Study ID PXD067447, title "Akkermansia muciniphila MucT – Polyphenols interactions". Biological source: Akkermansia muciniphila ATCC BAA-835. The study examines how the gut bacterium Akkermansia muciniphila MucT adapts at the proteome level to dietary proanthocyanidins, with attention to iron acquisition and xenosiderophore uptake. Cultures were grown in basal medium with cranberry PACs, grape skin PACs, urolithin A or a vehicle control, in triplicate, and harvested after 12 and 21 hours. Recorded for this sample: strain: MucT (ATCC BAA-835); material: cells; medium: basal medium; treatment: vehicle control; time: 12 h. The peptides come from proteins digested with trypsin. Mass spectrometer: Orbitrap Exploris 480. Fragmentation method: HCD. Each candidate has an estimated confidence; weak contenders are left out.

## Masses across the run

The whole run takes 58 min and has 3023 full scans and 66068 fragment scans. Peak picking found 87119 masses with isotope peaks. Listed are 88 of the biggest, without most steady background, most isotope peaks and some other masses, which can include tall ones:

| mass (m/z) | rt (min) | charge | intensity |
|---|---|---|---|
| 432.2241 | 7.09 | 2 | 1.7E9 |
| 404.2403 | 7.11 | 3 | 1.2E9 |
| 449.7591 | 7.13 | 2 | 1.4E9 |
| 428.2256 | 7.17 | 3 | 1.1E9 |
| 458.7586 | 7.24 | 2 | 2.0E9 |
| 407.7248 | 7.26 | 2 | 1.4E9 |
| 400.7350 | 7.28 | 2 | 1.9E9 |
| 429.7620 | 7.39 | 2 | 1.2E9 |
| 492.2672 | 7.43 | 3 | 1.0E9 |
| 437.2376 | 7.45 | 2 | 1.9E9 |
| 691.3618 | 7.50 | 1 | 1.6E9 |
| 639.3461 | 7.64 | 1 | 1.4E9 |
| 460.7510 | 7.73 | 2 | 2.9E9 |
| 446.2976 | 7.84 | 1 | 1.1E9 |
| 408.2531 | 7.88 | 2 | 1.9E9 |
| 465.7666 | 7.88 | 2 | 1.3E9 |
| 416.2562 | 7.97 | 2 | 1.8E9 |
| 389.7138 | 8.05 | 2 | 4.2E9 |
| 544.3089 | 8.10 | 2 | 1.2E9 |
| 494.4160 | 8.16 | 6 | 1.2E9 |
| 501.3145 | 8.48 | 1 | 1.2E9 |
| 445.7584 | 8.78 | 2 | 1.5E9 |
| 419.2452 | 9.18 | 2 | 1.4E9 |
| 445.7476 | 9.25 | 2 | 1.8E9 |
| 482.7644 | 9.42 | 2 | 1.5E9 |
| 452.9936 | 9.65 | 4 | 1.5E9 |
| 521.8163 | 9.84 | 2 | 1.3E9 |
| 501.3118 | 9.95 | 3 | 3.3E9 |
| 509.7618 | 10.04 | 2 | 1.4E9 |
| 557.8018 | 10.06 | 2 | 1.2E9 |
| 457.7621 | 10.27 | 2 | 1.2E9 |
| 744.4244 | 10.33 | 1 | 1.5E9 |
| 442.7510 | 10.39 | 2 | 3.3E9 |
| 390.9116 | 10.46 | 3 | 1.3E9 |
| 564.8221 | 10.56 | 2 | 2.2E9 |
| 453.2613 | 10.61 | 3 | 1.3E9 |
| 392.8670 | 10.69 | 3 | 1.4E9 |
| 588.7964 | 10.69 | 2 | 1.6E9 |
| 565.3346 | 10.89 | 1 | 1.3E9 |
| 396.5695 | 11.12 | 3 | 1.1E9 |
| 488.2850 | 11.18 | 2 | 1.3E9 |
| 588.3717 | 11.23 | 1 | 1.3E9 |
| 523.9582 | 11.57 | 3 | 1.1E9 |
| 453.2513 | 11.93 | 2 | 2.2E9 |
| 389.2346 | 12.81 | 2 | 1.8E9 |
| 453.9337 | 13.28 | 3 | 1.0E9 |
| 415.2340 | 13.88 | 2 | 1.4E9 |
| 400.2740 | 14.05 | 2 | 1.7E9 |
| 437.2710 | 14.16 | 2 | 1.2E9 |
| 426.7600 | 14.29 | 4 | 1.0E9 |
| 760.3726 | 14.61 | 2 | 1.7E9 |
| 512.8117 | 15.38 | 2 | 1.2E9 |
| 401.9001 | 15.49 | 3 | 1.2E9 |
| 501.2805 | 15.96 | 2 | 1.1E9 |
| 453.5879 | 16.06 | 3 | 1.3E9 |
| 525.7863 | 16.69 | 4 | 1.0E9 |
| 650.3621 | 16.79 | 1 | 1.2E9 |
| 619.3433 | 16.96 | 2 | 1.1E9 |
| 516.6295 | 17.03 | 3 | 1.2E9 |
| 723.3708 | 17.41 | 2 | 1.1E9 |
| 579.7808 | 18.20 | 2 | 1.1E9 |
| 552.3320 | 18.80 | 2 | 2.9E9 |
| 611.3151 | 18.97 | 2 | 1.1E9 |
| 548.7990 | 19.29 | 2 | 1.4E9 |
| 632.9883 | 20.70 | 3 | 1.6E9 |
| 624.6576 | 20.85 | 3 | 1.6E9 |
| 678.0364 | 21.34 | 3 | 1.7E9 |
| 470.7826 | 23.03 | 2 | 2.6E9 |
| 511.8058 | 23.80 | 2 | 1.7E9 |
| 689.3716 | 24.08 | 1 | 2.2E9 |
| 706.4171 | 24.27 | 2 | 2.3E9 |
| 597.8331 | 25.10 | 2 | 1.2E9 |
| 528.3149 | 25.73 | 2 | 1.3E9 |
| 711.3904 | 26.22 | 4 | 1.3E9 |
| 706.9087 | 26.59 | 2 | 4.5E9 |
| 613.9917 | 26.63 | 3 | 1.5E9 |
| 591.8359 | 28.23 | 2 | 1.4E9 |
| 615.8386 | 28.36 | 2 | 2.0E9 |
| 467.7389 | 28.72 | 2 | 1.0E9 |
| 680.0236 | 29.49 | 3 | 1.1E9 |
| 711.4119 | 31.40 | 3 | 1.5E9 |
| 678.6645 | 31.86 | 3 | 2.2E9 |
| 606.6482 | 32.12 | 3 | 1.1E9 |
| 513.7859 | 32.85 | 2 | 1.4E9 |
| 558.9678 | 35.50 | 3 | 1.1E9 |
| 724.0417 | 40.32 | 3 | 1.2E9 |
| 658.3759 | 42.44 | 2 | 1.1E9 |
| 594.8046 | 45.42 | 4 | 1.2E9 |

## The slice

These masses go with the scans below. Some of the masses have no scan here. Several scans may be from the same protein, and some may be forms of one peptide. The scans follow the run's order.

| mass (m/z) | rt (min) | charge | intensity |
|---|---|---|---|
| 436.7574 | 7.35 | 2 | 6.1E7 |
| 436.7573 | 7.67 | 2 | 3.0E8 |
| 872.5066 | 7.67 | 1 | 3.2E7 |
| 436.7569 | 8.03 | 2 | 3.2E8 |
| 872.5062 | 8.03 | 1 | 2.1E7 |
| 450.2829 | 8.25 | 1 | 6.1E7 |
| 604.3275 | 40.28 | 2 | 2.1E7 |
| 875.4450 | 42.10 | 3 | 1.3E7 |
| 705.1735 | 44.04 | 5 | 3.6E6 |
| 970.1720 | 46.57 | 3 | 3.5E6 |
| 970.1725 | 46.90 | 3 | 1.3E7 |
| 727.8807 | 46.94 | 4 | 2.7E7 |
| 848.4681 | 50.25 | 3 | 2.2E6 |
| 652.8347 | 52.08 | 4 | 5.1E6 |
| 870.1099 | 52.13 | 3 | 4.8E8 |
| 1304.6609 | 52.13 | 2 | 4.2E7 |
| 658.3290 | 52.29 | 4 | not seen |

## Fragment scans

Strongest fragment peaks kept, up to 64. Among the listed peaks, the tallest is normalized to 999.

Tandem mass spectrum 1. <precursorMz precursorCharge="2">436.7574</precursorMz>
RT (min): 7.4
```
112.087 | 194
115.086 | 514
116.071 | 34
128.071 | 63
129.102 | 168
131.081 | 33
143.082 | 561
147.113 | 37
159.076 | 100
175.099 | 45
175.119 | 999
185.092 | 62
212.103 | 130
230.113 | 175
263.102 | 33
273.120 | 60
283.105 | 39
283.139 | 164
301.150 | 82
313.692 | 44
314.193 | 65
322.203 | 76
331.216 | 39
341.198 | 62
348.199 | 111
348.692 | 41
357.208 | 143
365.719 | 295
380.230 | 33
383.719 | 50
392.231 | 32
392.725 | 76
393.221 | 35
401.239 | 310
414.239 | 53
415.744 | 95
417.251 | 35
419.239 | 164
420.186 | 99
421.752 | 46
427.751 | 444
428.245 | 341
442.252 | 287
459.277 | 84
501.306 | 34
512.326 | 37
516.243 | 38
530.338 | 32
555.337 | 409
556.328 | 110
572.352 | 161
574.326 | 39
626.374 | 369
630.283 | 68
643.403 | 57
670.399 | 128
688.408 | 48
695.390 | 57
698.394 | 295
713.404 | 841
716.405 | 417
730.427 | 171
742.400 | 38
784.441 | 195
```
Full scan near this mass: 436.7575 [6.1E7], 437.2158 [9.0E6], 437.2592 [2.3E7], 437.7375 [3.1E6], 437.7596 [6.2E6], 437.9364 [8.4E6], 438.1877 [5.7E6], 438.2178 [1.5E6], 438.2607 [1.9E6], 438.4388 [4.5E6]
Annotation:
y1: 175.119
y2: 331.216
y3: 459.277
y5: 643.403
y5(2+): 322.203
y6: 730.427
y6(2+): 365.719
y7(2+): 401.239
b2: 143.082
b3: 230.113
b4: 301.150
b5: 414.239
b7: 698.394
y2-NH3: 314.193
y3-NH3: 442.252
y4-NH3: 555.337
y5-NH3: 626.374
y5-NH3(2+): 313.692
y6-NH3: 713.404
y6-NH3(2+): 357.208
y7-NH3: 784.441
y7-H2O(2+): 392.231
y7-NH3(2+): 392.725
b3-H2O: 212.103
b4-H2O: 283.139
a2: 115.086
a7: 670.399
precursor-H2O(2+): 427.751
precursor-NH3(2+): 428.245
int. AS-CO: 131.081
int. AS: 159.076
imm(R-NH3): 112.087
Assignment: AASALQRR
ID confidence: confident, 99%
Next best: -

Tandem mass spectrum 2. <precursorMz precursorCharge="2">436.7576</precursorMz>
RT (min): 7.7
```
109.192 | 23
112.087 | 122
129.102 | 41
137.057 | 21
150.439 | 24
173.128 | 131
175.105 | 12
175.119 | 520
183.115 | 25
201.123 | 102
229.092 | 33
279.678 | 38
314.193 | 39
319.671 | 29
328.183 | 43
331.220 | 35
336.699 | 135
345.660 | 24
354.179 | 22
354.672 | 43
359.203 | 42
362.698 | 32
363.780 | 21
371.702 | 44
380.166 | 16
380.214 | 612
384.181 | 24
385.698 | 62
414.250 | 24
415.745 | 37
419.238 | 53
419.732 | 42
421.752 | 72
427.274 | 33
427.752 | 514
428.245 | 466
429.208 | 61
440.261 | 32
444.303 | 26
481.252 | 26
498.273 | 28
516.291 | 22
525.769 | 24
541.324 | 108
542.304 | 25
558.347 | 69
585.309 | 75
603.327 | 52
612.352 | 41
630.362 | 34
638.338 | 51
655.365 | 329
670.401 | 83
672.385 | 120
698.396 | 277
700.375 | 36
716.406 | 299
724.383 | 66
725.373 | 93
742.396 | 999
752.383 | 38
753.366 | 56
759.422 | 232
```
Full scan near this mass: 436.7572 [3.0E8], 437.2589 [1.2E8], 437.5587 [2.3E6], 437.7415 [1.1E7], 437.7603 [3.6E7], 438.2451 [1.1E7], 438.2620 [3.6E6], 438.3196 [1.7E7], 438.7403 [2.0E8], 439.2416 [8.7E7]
Annotation:
y1: 175.119
y2: 331.220
y3: 444.303
y4: 558.347
y4(2+): 279.678
y5: 672.385
y5(2+): 336.699
y6: 759.422
y6(2+): 380.214
b2: 201.123
b4: 429.208
b6: 698.396
y2-NH3: 314.193
y3-NH3: 427.274
y4-NH3: 541.324
y5-NH3: 655.365
y5-NH3(2+): 328.183
y6-NH3: 742.396
y6-NH3(2+): 371.702
b2-H2O: 183.115
a2: 173.128
a6: 670.401
precursor-H2O(2+): 427.752
precursor-NH3(2+): 428.245
int. NN: 229.092
imm(R-NH3): 112.087
Assignment: ISNNLRR
ID confidence: confident, 99%
Next best: -

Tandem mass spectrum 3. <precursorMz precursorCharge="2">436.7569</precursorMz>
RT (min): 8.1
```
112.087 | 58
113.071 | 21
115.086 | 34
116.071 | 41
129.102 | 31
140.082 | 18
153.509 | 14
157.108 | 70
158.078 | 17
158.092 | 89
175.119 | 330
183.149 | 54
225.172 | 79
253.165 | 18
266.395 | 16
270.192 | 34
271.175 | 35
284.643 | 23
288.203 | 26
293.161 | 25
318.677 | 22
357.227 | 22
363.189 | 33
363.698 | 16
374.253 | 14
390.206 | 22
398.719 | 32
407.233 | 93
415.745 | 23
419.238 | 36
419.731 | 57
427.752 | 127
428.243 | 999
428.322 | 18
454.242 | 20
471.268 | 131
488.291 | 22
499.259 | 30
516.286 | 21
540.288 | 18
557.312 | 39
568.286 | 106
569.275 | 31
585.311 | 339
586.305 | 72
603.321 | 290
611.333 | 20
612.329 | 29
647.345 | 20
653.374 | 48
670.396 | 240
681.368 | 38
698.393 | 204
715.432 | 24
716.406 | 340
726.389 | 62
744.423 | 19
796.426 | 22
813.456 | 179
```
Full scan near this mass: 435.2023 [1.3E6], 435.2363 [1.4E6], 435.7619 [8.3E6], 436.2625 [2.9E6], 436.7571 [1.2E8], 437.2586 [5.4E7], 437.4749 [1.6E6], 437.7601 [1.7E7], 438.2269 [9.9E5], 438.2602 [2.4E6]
Annotation:
y1: 175.119
y2: 288.203
y4: 516.286
y5: 603.321
y6: 716.406
b2: 270.192
b3: 357.227
b4: 471.268
b5: 585.311
b5(2+): 293.161
b6: 698.393
y1-H2O: 157.108
y1-NH3: 158.092
y2-NH3: 271.175
y4-NH3: 499.259
b2-NH3: 253.165
b4-NH3: 454.242
b5-NH3: 568.286
b5-NH3(2+): 284.643
b6-NH3: 681.368
a5: 557.312
a6: 670.396
precursor-H2O(2+): 427.752
precursor-NH3(2+): 428.243
imm(R-NH3): 112.087
Assignment: RISNNLR
ID confidence: confident, 99%
Next best: -

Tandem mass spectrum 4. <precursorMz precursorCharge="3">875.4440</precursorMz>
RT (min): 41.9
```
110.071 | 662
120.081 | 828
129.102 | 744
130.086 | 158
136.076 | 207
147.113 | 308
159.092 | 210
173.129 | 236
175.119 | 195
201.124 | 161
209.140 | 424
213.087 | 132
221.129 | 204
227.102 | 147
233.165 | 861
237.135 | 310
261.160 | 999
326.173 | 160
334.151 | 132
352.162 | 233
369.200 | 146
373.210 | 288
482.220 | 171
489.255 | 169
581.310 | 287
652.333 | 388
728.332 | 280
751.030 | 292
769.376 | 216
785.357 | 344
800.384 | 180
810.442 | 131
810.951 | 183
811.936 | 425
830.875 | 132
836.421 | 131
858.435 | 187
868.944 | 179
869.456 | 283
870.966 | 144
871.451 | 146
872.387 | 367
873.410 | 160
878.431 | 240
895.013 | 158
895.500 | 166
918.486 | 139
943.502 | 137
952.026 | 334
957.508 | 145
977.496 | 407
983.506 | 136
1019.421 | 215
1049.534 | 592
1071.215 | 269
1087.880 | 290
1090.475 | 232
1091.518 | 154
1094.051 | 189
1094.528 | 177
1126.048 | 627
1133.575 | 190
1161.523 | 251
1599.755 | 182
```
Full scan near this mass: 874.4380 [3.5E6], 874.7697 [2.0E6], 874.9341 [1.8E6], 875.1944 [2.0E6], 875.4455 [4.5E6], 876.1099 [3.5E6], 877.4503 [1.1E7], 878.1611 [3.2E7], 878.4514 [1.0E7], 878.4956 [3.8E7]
Annotation:
y1: 175.119
y3: 369.200
y6: 728.332
y7: 785.357
y8: 872.387
y9: 1019.421
y10: 1090.475
y15: 1599.755
y15(2+): 800.384
y22(2+): 1126.048
y22(3+): 751.030
b2: 261.160
a2: 233.165
int. PEV: 326.173
imm(H): 110.071
imm(F): 120.081
Assignment: LFIPGPTEVAPEVLAAM[Oxidation]SGPMMGHR
ID confidence: probable, 90%
Next best: -

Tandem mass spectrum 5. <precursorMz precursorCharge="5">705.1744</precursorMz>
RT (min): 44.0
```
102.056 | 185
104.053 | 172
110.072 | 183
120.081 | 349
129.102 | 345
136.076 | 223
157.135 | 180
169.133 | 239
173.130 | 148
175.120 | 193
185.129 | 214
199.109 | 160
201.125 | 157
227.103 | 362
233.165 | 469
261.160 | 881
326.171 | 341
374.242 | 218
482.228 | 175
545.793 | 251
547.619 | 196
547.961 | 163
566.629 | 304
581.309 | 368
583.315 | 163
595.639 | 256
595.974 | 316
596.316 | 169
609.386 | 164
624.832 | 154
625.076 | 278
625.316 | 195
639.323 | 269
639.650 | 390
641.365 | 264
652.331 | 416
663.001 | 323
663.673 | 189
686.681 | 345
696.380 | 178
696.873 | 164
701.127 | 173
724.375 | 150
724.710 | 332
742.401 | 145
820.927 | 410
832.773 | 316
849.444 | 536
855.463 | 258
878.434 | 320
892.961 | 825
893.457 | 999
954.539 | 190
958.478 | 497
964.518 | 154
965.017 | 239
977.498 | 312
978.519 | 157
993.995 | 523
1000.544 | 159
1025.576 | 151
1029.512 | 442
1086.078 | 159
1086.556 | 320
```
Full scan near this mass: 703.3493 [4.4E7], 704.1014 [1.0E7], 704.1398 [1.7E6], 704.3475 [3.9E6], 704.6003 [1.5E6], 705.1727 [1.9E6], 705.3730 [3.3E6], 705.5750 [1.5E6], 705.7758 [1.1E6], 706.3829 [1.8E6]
Annotation:
y1: 175.120
y12(2+): 641.365
y15(2+): 820.927
y15(3+): 547.619
y16(2+): 849.444
y16(3+): 566.629
y17(2+): 892.961
y17(3+): 595.639
y18(2+): 958.478
y18(3+): 639.323
y19(2+): 993.995
y19(3+): 663.001
y20(2+): 1029.512
y20(3+): 686.681
y21(3+): 724.375
y24(3+): 832.773
b2: 261.160
b3: 374.242
b8: 855.463
b9: 954.539
b10: 1025.576
a2: 233.165
int. LA-CO: 157.135
int. LA: 185.129
int. PT: 199.109
int. PE: 227.103
int. PEV: 326.171
int. MGHR: 482.228
imm(E): 102.056
imm(M): 104.053
imm(H): 110.072
imm(F): 120.081
y17(3+) isotope: 595.974
y21(3+) isotope: 724.710
y17(2+) isotope: 893.457
Assignment: LFIPGPTEVAPEVLAAMSGPMMGHRSKAASALQR picked at isotope +1
ID confidence: probable, 90%
Next best: -

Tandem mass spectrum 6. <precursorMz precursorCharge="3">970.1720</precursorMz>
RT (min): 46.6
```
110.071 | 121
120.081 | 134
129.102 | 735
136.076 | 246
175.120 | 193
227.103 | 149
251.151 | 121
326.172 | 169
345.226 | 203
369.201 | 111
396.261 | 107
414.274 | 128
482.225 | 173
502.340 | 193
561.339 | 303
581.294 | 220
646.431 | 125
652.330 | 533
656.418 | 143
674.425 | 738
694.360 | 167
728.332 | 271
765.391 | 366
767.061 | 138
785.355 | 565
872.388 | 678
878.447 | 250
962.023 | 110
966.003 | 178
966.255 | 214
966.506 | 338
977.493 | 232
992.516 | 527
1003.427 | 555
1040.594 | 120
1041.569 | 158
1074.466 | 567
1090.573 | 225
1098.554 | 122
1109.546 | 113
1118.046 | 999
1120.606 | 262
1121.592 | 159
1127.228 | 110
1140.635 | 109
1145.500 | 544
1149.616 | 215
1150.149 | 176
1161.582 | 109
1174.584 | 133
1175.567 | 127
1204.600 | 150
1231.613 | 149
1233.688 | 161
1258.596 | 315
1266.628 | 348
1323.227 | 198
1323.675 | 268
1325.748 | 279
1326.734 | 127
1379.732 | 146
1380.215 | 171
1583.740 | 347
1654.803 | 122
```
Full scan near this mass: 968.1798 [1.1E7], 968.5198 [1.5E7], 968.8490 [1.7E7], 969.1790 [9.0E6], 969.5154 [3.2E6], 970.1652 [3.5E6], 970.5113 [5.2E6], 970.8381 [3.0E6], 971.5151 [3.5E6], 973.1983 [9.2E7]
Compared with scan 4, the neutral mass is about 284.18 Da heavier. Shared peaks include scan 4's y1, y3, y6, y7 and y8.
Annotation:
y1: 175.120
y3: 369.201
y6: 728.332
y7: 785.355
y8: 872.388
y9: 1003.427
y10: 1074.466
y11: 1145.500
y12: 1258.596
y15: 1583.740
y16: 1654.803
y22(2+): 1118.046
y23(2+): 1174.584
b4: 414.274
b5: 561.339
b6: 674.425
b13: 1325.748
b4-H2O: 396.261
b6-H2O: 656.418
a6: 646.431
int. PE: 227.103
int. PEV: 326.172
int. PGPTE: 482.225
int. KLFI: 502.340
int. PGPTEV: 581.294
imm(H): 110.071
imm(F): 120.081
Assignment: ATKLFIPGPTEVAPEVLAAMSGPMMGHR
ID confidence: confident, 99%
Next best: -

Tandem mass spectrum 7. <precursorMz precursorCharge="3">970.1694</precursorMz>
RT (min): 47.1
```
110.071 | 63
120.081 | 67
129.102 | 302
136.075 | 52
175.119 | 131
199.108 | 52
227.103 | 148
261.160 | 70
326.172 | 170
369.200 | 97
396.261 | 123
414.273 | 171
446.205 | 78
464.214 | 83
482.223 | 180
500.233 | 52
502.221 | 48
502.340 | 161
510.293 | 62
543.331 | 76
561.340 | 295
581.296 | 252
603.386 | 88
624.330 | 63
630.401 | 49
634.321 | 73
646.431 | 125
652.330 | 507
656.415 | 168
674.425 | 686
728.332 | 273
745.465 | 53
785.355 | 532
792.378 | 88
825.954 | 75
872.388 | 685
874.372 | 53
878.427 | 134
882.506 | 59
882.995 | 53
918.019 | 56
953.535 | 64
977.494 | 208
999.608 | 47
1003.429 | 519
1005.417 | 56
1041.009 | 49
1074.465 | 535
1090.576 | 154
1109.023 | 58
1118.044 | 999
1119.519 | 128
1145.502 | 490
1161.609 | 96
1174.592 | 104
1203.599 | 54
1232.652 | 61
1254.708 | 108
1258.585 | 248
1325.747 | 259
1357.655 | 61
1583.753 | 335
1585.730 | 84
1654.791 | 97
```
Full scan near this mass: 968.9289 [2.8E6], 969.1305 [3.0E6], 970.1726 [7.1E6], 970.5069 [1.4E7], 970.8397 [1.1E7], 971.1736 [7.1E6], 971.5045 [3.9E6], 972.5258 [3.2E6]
Same precursor as scan 6. The peaks in common include that scan's y9, y10, y11, y12, y15, y16, y22(2+) and y23(2+).
Annotation:
y1: 175.119
y3: 369.200
y6: 728.332
y7: 785.355
y8: 872.388
y9: 1003.429
y9(2+): 502.221
y10: 1074.465
y11: 1145.502
y12: 1258.585
y13: 1357.655
y15: 1583.753
y15(2+): 792.378
y16: 1654.791
y20(2+): 1041.009
y22(2+): 1118.044
y23(2+): 1174.592
b4: 414.273
b5: 561.340
b6: 674.425
b12: 1254.708
b13: 1325.747
b16(2+): 825.954
b17(2+): 882.506
b18(2+): 918.019
b19(2+): 953.535
b4-H2O: 396.261
b5-H2O: 543.331
b6-H2O: 656.415
a6: 646.431
int. PT: 199.108
int. PE: 227.103
int. LF: 261.160
int. PEV: 326.172
int. PGPTE: 482.223
int. KLFI: 502.340
int. PEVLA: 510.293
int. PGPTEV: 581.296
imm(H): 110.071
imm(F): 120.081
Assignment: ATKLFIPGPTEVAPEVLAAMSGPMMGHR
ID confidence: confident, 99%
Next best: -

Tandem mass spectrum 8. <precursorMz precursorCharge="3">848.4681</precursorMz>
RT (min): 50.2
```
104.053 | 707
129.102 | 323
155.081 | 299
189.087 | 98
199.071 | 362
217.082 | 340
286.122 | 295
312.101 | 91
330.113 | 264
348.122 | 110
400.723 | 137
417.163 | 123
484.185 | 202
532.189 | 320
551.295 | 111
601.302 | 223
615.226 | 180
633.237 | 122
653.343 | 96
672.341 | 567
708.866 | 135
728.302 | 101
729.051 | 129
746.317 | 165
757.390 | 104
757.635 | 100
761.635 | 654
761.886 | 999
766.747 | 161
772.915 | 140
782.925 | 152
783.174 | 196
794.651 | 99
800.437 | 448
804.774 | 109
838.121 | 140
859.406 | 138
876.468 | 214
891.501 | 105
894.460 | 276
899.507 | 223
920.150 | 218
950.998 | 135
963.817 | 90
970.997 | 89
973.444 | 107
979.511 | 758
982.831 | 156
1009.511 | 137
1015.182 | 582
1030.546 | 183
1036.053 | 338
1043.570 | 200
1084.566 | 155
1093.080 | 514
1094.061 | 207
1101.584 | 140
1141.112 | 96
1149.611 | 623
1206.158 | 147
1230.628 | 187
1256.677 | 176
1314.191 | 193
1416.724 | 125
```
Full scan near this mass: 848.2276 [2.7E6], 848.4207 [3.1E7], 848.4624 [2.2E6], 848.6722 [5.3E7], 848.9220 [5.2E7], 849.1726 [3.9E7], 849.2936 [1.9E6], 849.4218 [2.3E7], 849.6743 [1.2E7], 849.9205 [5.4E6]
Annotation: no ion series assigned
Assignment: none found

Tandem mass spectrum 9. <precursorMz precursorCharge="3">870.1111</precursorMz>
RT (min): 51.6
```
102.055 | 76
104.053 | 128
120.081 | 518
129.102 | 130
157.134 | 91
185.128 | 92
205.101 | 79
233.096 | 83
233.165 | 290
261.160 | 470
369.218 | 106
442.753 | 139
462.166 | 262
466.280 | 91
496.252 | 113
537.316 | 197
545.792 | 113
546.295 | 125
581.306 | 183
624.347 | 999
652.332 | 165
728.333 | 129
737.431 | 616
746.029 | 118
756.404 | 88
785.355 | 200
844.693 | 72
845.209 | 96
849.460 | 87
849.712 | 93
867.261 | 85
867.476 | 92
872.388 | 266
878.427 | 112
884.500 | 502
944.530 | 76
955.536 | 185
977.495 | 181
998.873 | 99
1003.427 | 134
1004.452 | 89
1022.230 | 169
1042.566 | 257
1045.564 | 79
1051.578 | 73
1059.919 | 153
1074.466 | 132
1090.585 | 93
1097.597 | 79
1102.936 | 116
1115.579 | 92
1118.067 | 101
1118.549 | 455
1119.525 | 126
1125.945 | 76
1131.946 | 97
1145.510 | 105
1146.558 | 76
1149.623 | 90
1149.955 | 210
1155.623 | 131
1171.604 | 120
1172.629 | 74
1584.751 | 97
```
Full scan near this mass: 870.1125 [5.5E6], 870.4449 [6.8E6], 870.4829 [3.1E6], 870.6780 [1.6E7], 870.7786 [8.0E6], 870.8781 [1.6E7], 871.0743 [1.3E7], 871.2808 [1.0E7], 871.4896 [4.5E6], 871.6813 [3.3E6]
Relative to scan 4, the neutral mass is about 16.00 Da lighter. The peaks in common include that scan's b2, y6, y7 and y8. Shifted by that mass: scan 4's y9 to 1003.427, y10 to 1074.466.
Annotation:
y6: 728.333
y7: 785.355
y8: 872.388
y9: 1003.427
y10: 1074.466
y11: 1145.510
b2: 261.160
a2: 233.165
imm(E): 102.055
imm(M): 104.053
imm(F): 120.081
Assignment: LFIPGPTEVAPEVLAAMSGPMMGHR
ID confidence: probable, 90%
Next best: -

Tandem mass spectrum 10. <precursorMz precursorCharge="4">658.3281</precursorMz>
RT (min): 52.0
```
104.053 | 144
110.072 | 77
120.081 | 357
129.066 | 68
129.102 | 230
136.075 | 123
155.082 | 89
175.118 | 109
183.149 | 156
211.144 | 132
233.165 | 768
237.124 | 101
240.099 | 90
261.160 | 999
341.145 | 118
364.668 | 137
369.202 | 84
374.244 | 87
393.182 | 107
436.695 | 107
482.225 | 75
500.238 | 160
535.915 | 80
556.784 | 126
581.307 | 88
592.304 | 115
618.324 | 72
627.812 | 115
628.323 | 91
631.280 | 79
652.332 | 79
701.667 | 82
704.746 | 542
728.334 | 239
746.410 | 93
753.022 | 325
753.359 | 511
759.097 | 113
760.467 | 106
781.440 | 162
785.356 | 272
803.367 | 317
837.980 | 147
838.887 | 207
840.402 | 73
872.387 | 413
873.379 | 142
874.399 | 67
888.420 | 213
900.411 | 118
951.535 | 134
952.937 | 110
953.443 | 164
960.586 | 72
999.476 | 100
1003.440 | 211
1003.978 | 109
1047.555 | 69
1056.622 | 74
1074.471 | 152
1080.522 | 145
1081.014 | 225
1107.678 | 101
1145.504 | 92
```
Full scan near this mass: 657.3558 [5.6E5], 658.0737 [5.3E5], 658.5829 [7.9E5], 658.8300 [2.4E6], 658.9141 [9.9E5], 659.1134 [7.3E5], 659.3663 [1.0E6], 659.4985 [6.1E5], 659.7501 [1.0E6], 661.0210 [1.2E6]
Compared with scan 9, the neutral mass is about 21.97 Da heavier. Shared peaks include scan 9's b2, y6, y7, y8, y9, y10 and y11.
Annotation:
y1: 175.118
y3: 369.202
y4: 500.238
y5: 631.280
y6: 728.334
y6(2+): 364.668
y7: 785.356
y7(2+): 393.182
y8: 872.387
y8(2+): 436.695
y9: 1003.440
y10: 1074.471
y11: 1145.504
y15(2+): 803.367
y15(3+): 535.915
y16(2+): 838.887
y17(2+): 888.420
y18(2+): 952.937
y20(3+): 701.667
y22(3+): 753.022
b2: 261.160
b3: 374.244
a2: 233.165
int. PG: 155.082
int. IP-CO: 183.149
int. IP: 211.144
int. PGPTE: 482.225
imm(M): 104.053
imm(H): 110.072
imm(F): 120.081
y22(3+) isotope: 753.359
y18(2+) isotope: 953.443
Assignment: LFIPGPTEVAPEVLAAMSGPMMGHR and a sodium ion in place of a proton (+21.982 Da), position not fixed by the fragments
ID confidence: probable, 90%
Next best: -

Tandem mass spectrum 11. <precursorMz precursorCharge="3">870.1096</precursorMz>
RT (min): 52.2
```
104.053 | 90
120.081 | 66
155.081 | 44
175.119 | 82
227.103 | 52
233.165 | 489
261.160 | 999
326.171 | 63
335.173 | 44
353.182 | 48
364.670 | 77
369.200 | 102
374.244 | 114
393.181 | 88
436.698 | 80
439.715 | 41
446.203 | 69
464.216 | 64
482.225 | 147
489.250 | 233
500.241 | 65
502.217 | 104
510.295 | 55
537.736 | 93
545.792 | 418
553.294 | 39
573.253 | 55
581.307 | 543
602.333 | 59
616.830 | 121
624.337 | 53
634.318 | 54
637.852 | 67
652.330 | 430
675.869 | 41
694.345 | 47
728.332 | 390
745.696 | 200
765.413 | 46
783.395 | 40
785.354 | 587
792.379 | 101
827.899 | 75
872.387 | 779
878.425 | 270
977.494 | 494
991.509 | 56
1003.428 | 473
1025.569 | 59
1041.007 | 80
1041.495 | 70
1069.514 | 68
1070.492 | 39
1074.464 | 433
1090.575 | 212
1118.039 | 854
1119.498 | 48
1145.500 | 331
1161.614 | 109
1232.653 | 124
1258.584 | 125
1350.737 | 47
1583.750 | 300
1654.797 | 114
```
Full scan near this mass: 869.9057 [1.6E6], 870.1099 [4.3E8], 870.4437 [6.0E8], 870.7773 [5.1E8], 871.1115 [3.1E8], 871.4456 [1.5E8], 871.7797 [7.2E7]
Same precursor as scan 9. The peaks in common include scan 9's b2, y6, y7, y8, y9, y10 and y11.
Annotation:
y1: 175.119
y3: 369.200
y4: 500.241
y6: 728.332
y6(2+): 364.670
y7: 785.354
y7(2+): 393.181
y8: 872.387
y8(2+): 436.698
y9: 1003.428
y9(2+): 502.217
y10: 1074.464
y10(2+): 537.736
y11: 1145.500
y11(2+): 573.253
y12: 1258.584
y15: 1583.750
y15(2+): 792.379
y16: 1654.797
y16(2+): 827.899
y20(2+): 1041.007
y21(2+): 1069.514
y22(2+): 1118.039
y22(3+): 745.696
y23(3+): 783.395
b2: 261.160
b3: 374.244
b10: 1025.569
b13: 1350.737
a2: 233.165
int. PG: 155.081
int. PE: 227.103
int. PEV: 326.171
int. PGPT: 353.182
int. PGPTE: 482.225
int. PEVLA: 510.295
imm(M): 104.053
imm(F): 120.081
Assignment: LFIPGPTEVAPEVLAAMSGPMMGHR
ID confidence: confident, 99%
Next best: -

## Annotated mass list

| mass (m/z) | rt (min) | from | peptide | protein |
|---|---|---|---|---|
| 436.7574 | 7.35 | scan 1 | AASALQRR | Alanine--glyoxylate transaminase (B2UQ05) |
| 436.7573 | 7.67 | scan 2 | ISNNLRR | Alanine--glyoxylate transaminase (B2UQ05) |
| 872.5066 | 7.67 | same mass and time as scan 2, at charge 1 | ISNNLRR | Alanine--glyoxylate transaminase (B2UQ05) |
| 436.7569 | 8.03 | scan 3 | RISNNLR | Alanine--glyoxylate transaminase (B2UQ05) |
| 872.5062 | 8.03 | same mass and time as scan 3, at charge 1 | RISNNLR | Alanine--glyoxylate transaminase (B2UQ05) |
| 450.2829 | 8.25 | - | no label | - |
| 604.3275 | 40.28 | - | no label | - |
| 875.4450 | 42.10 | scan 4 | LFIPGPTEVAPEVLAAM[Oxidation]SGPMMGHR | Alanine--glyoxylate transaminase (B2UQ05) |
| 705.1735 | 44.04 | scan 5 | LFIPGPTEVAPEVLAAMSGPMMGHRSKAASALQR picked at isotope +1 | Alanine--glyoxylate transaminase (B2UQ05) |
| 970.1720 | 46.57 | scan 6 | ATKLFIPGPTEVAPEVLAAMSGPMMGHR | Alanine--glyoxylate transaminase (B2UQ05) |
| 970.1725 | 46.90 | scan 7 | ATKLFIPGPTEVAPEVLAAMSGPMMGHR | Alanine--glyoxylate transaminase (B2UQ05) |
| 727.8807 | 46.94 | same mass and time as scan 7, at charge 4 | ATKLFIPGPTEVAPEVLAAMSGPMMGHR | Alanine--glyoxylate transaminase (B2UQ05) |
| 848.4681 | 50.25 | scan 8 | no label | - |
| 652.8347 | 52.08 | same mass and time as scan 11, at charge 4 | LFIPGPTEVAPEVLAAMSGPMMGHR | Alanine--glyoxylate transaminase (B2UQ05) |
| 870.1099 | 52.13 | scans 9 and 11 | LFIPGPTEVAPEVLAAMSGPMMGHR | Alanine--glyoxylate transaminase (B2UQ05) |
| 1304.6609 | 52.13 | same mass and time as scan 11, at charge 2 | LFIPGPTEVAPEVLAAMSGPMMGHR | Alanine--glyoxylate transaminase (B2UQ05) |
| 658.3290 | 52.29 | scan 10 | LFIPGPTEVAPEVLAAMSGPMMGHR, carrying a sodium ion in place of a proton (+21.982 Da) at an undetermined site | Alanine--glyoxylate transaminase (B2UQ05) |

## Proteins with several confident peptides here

- Scans 1, 2, 3, 4, 5, 6, 7, 9, 10 and 11: 6 peptides of Alanine--glyoxylate transaminase (Amuc_0703, B2UQ05). These scans cover residues 2-46 of its 357 residues.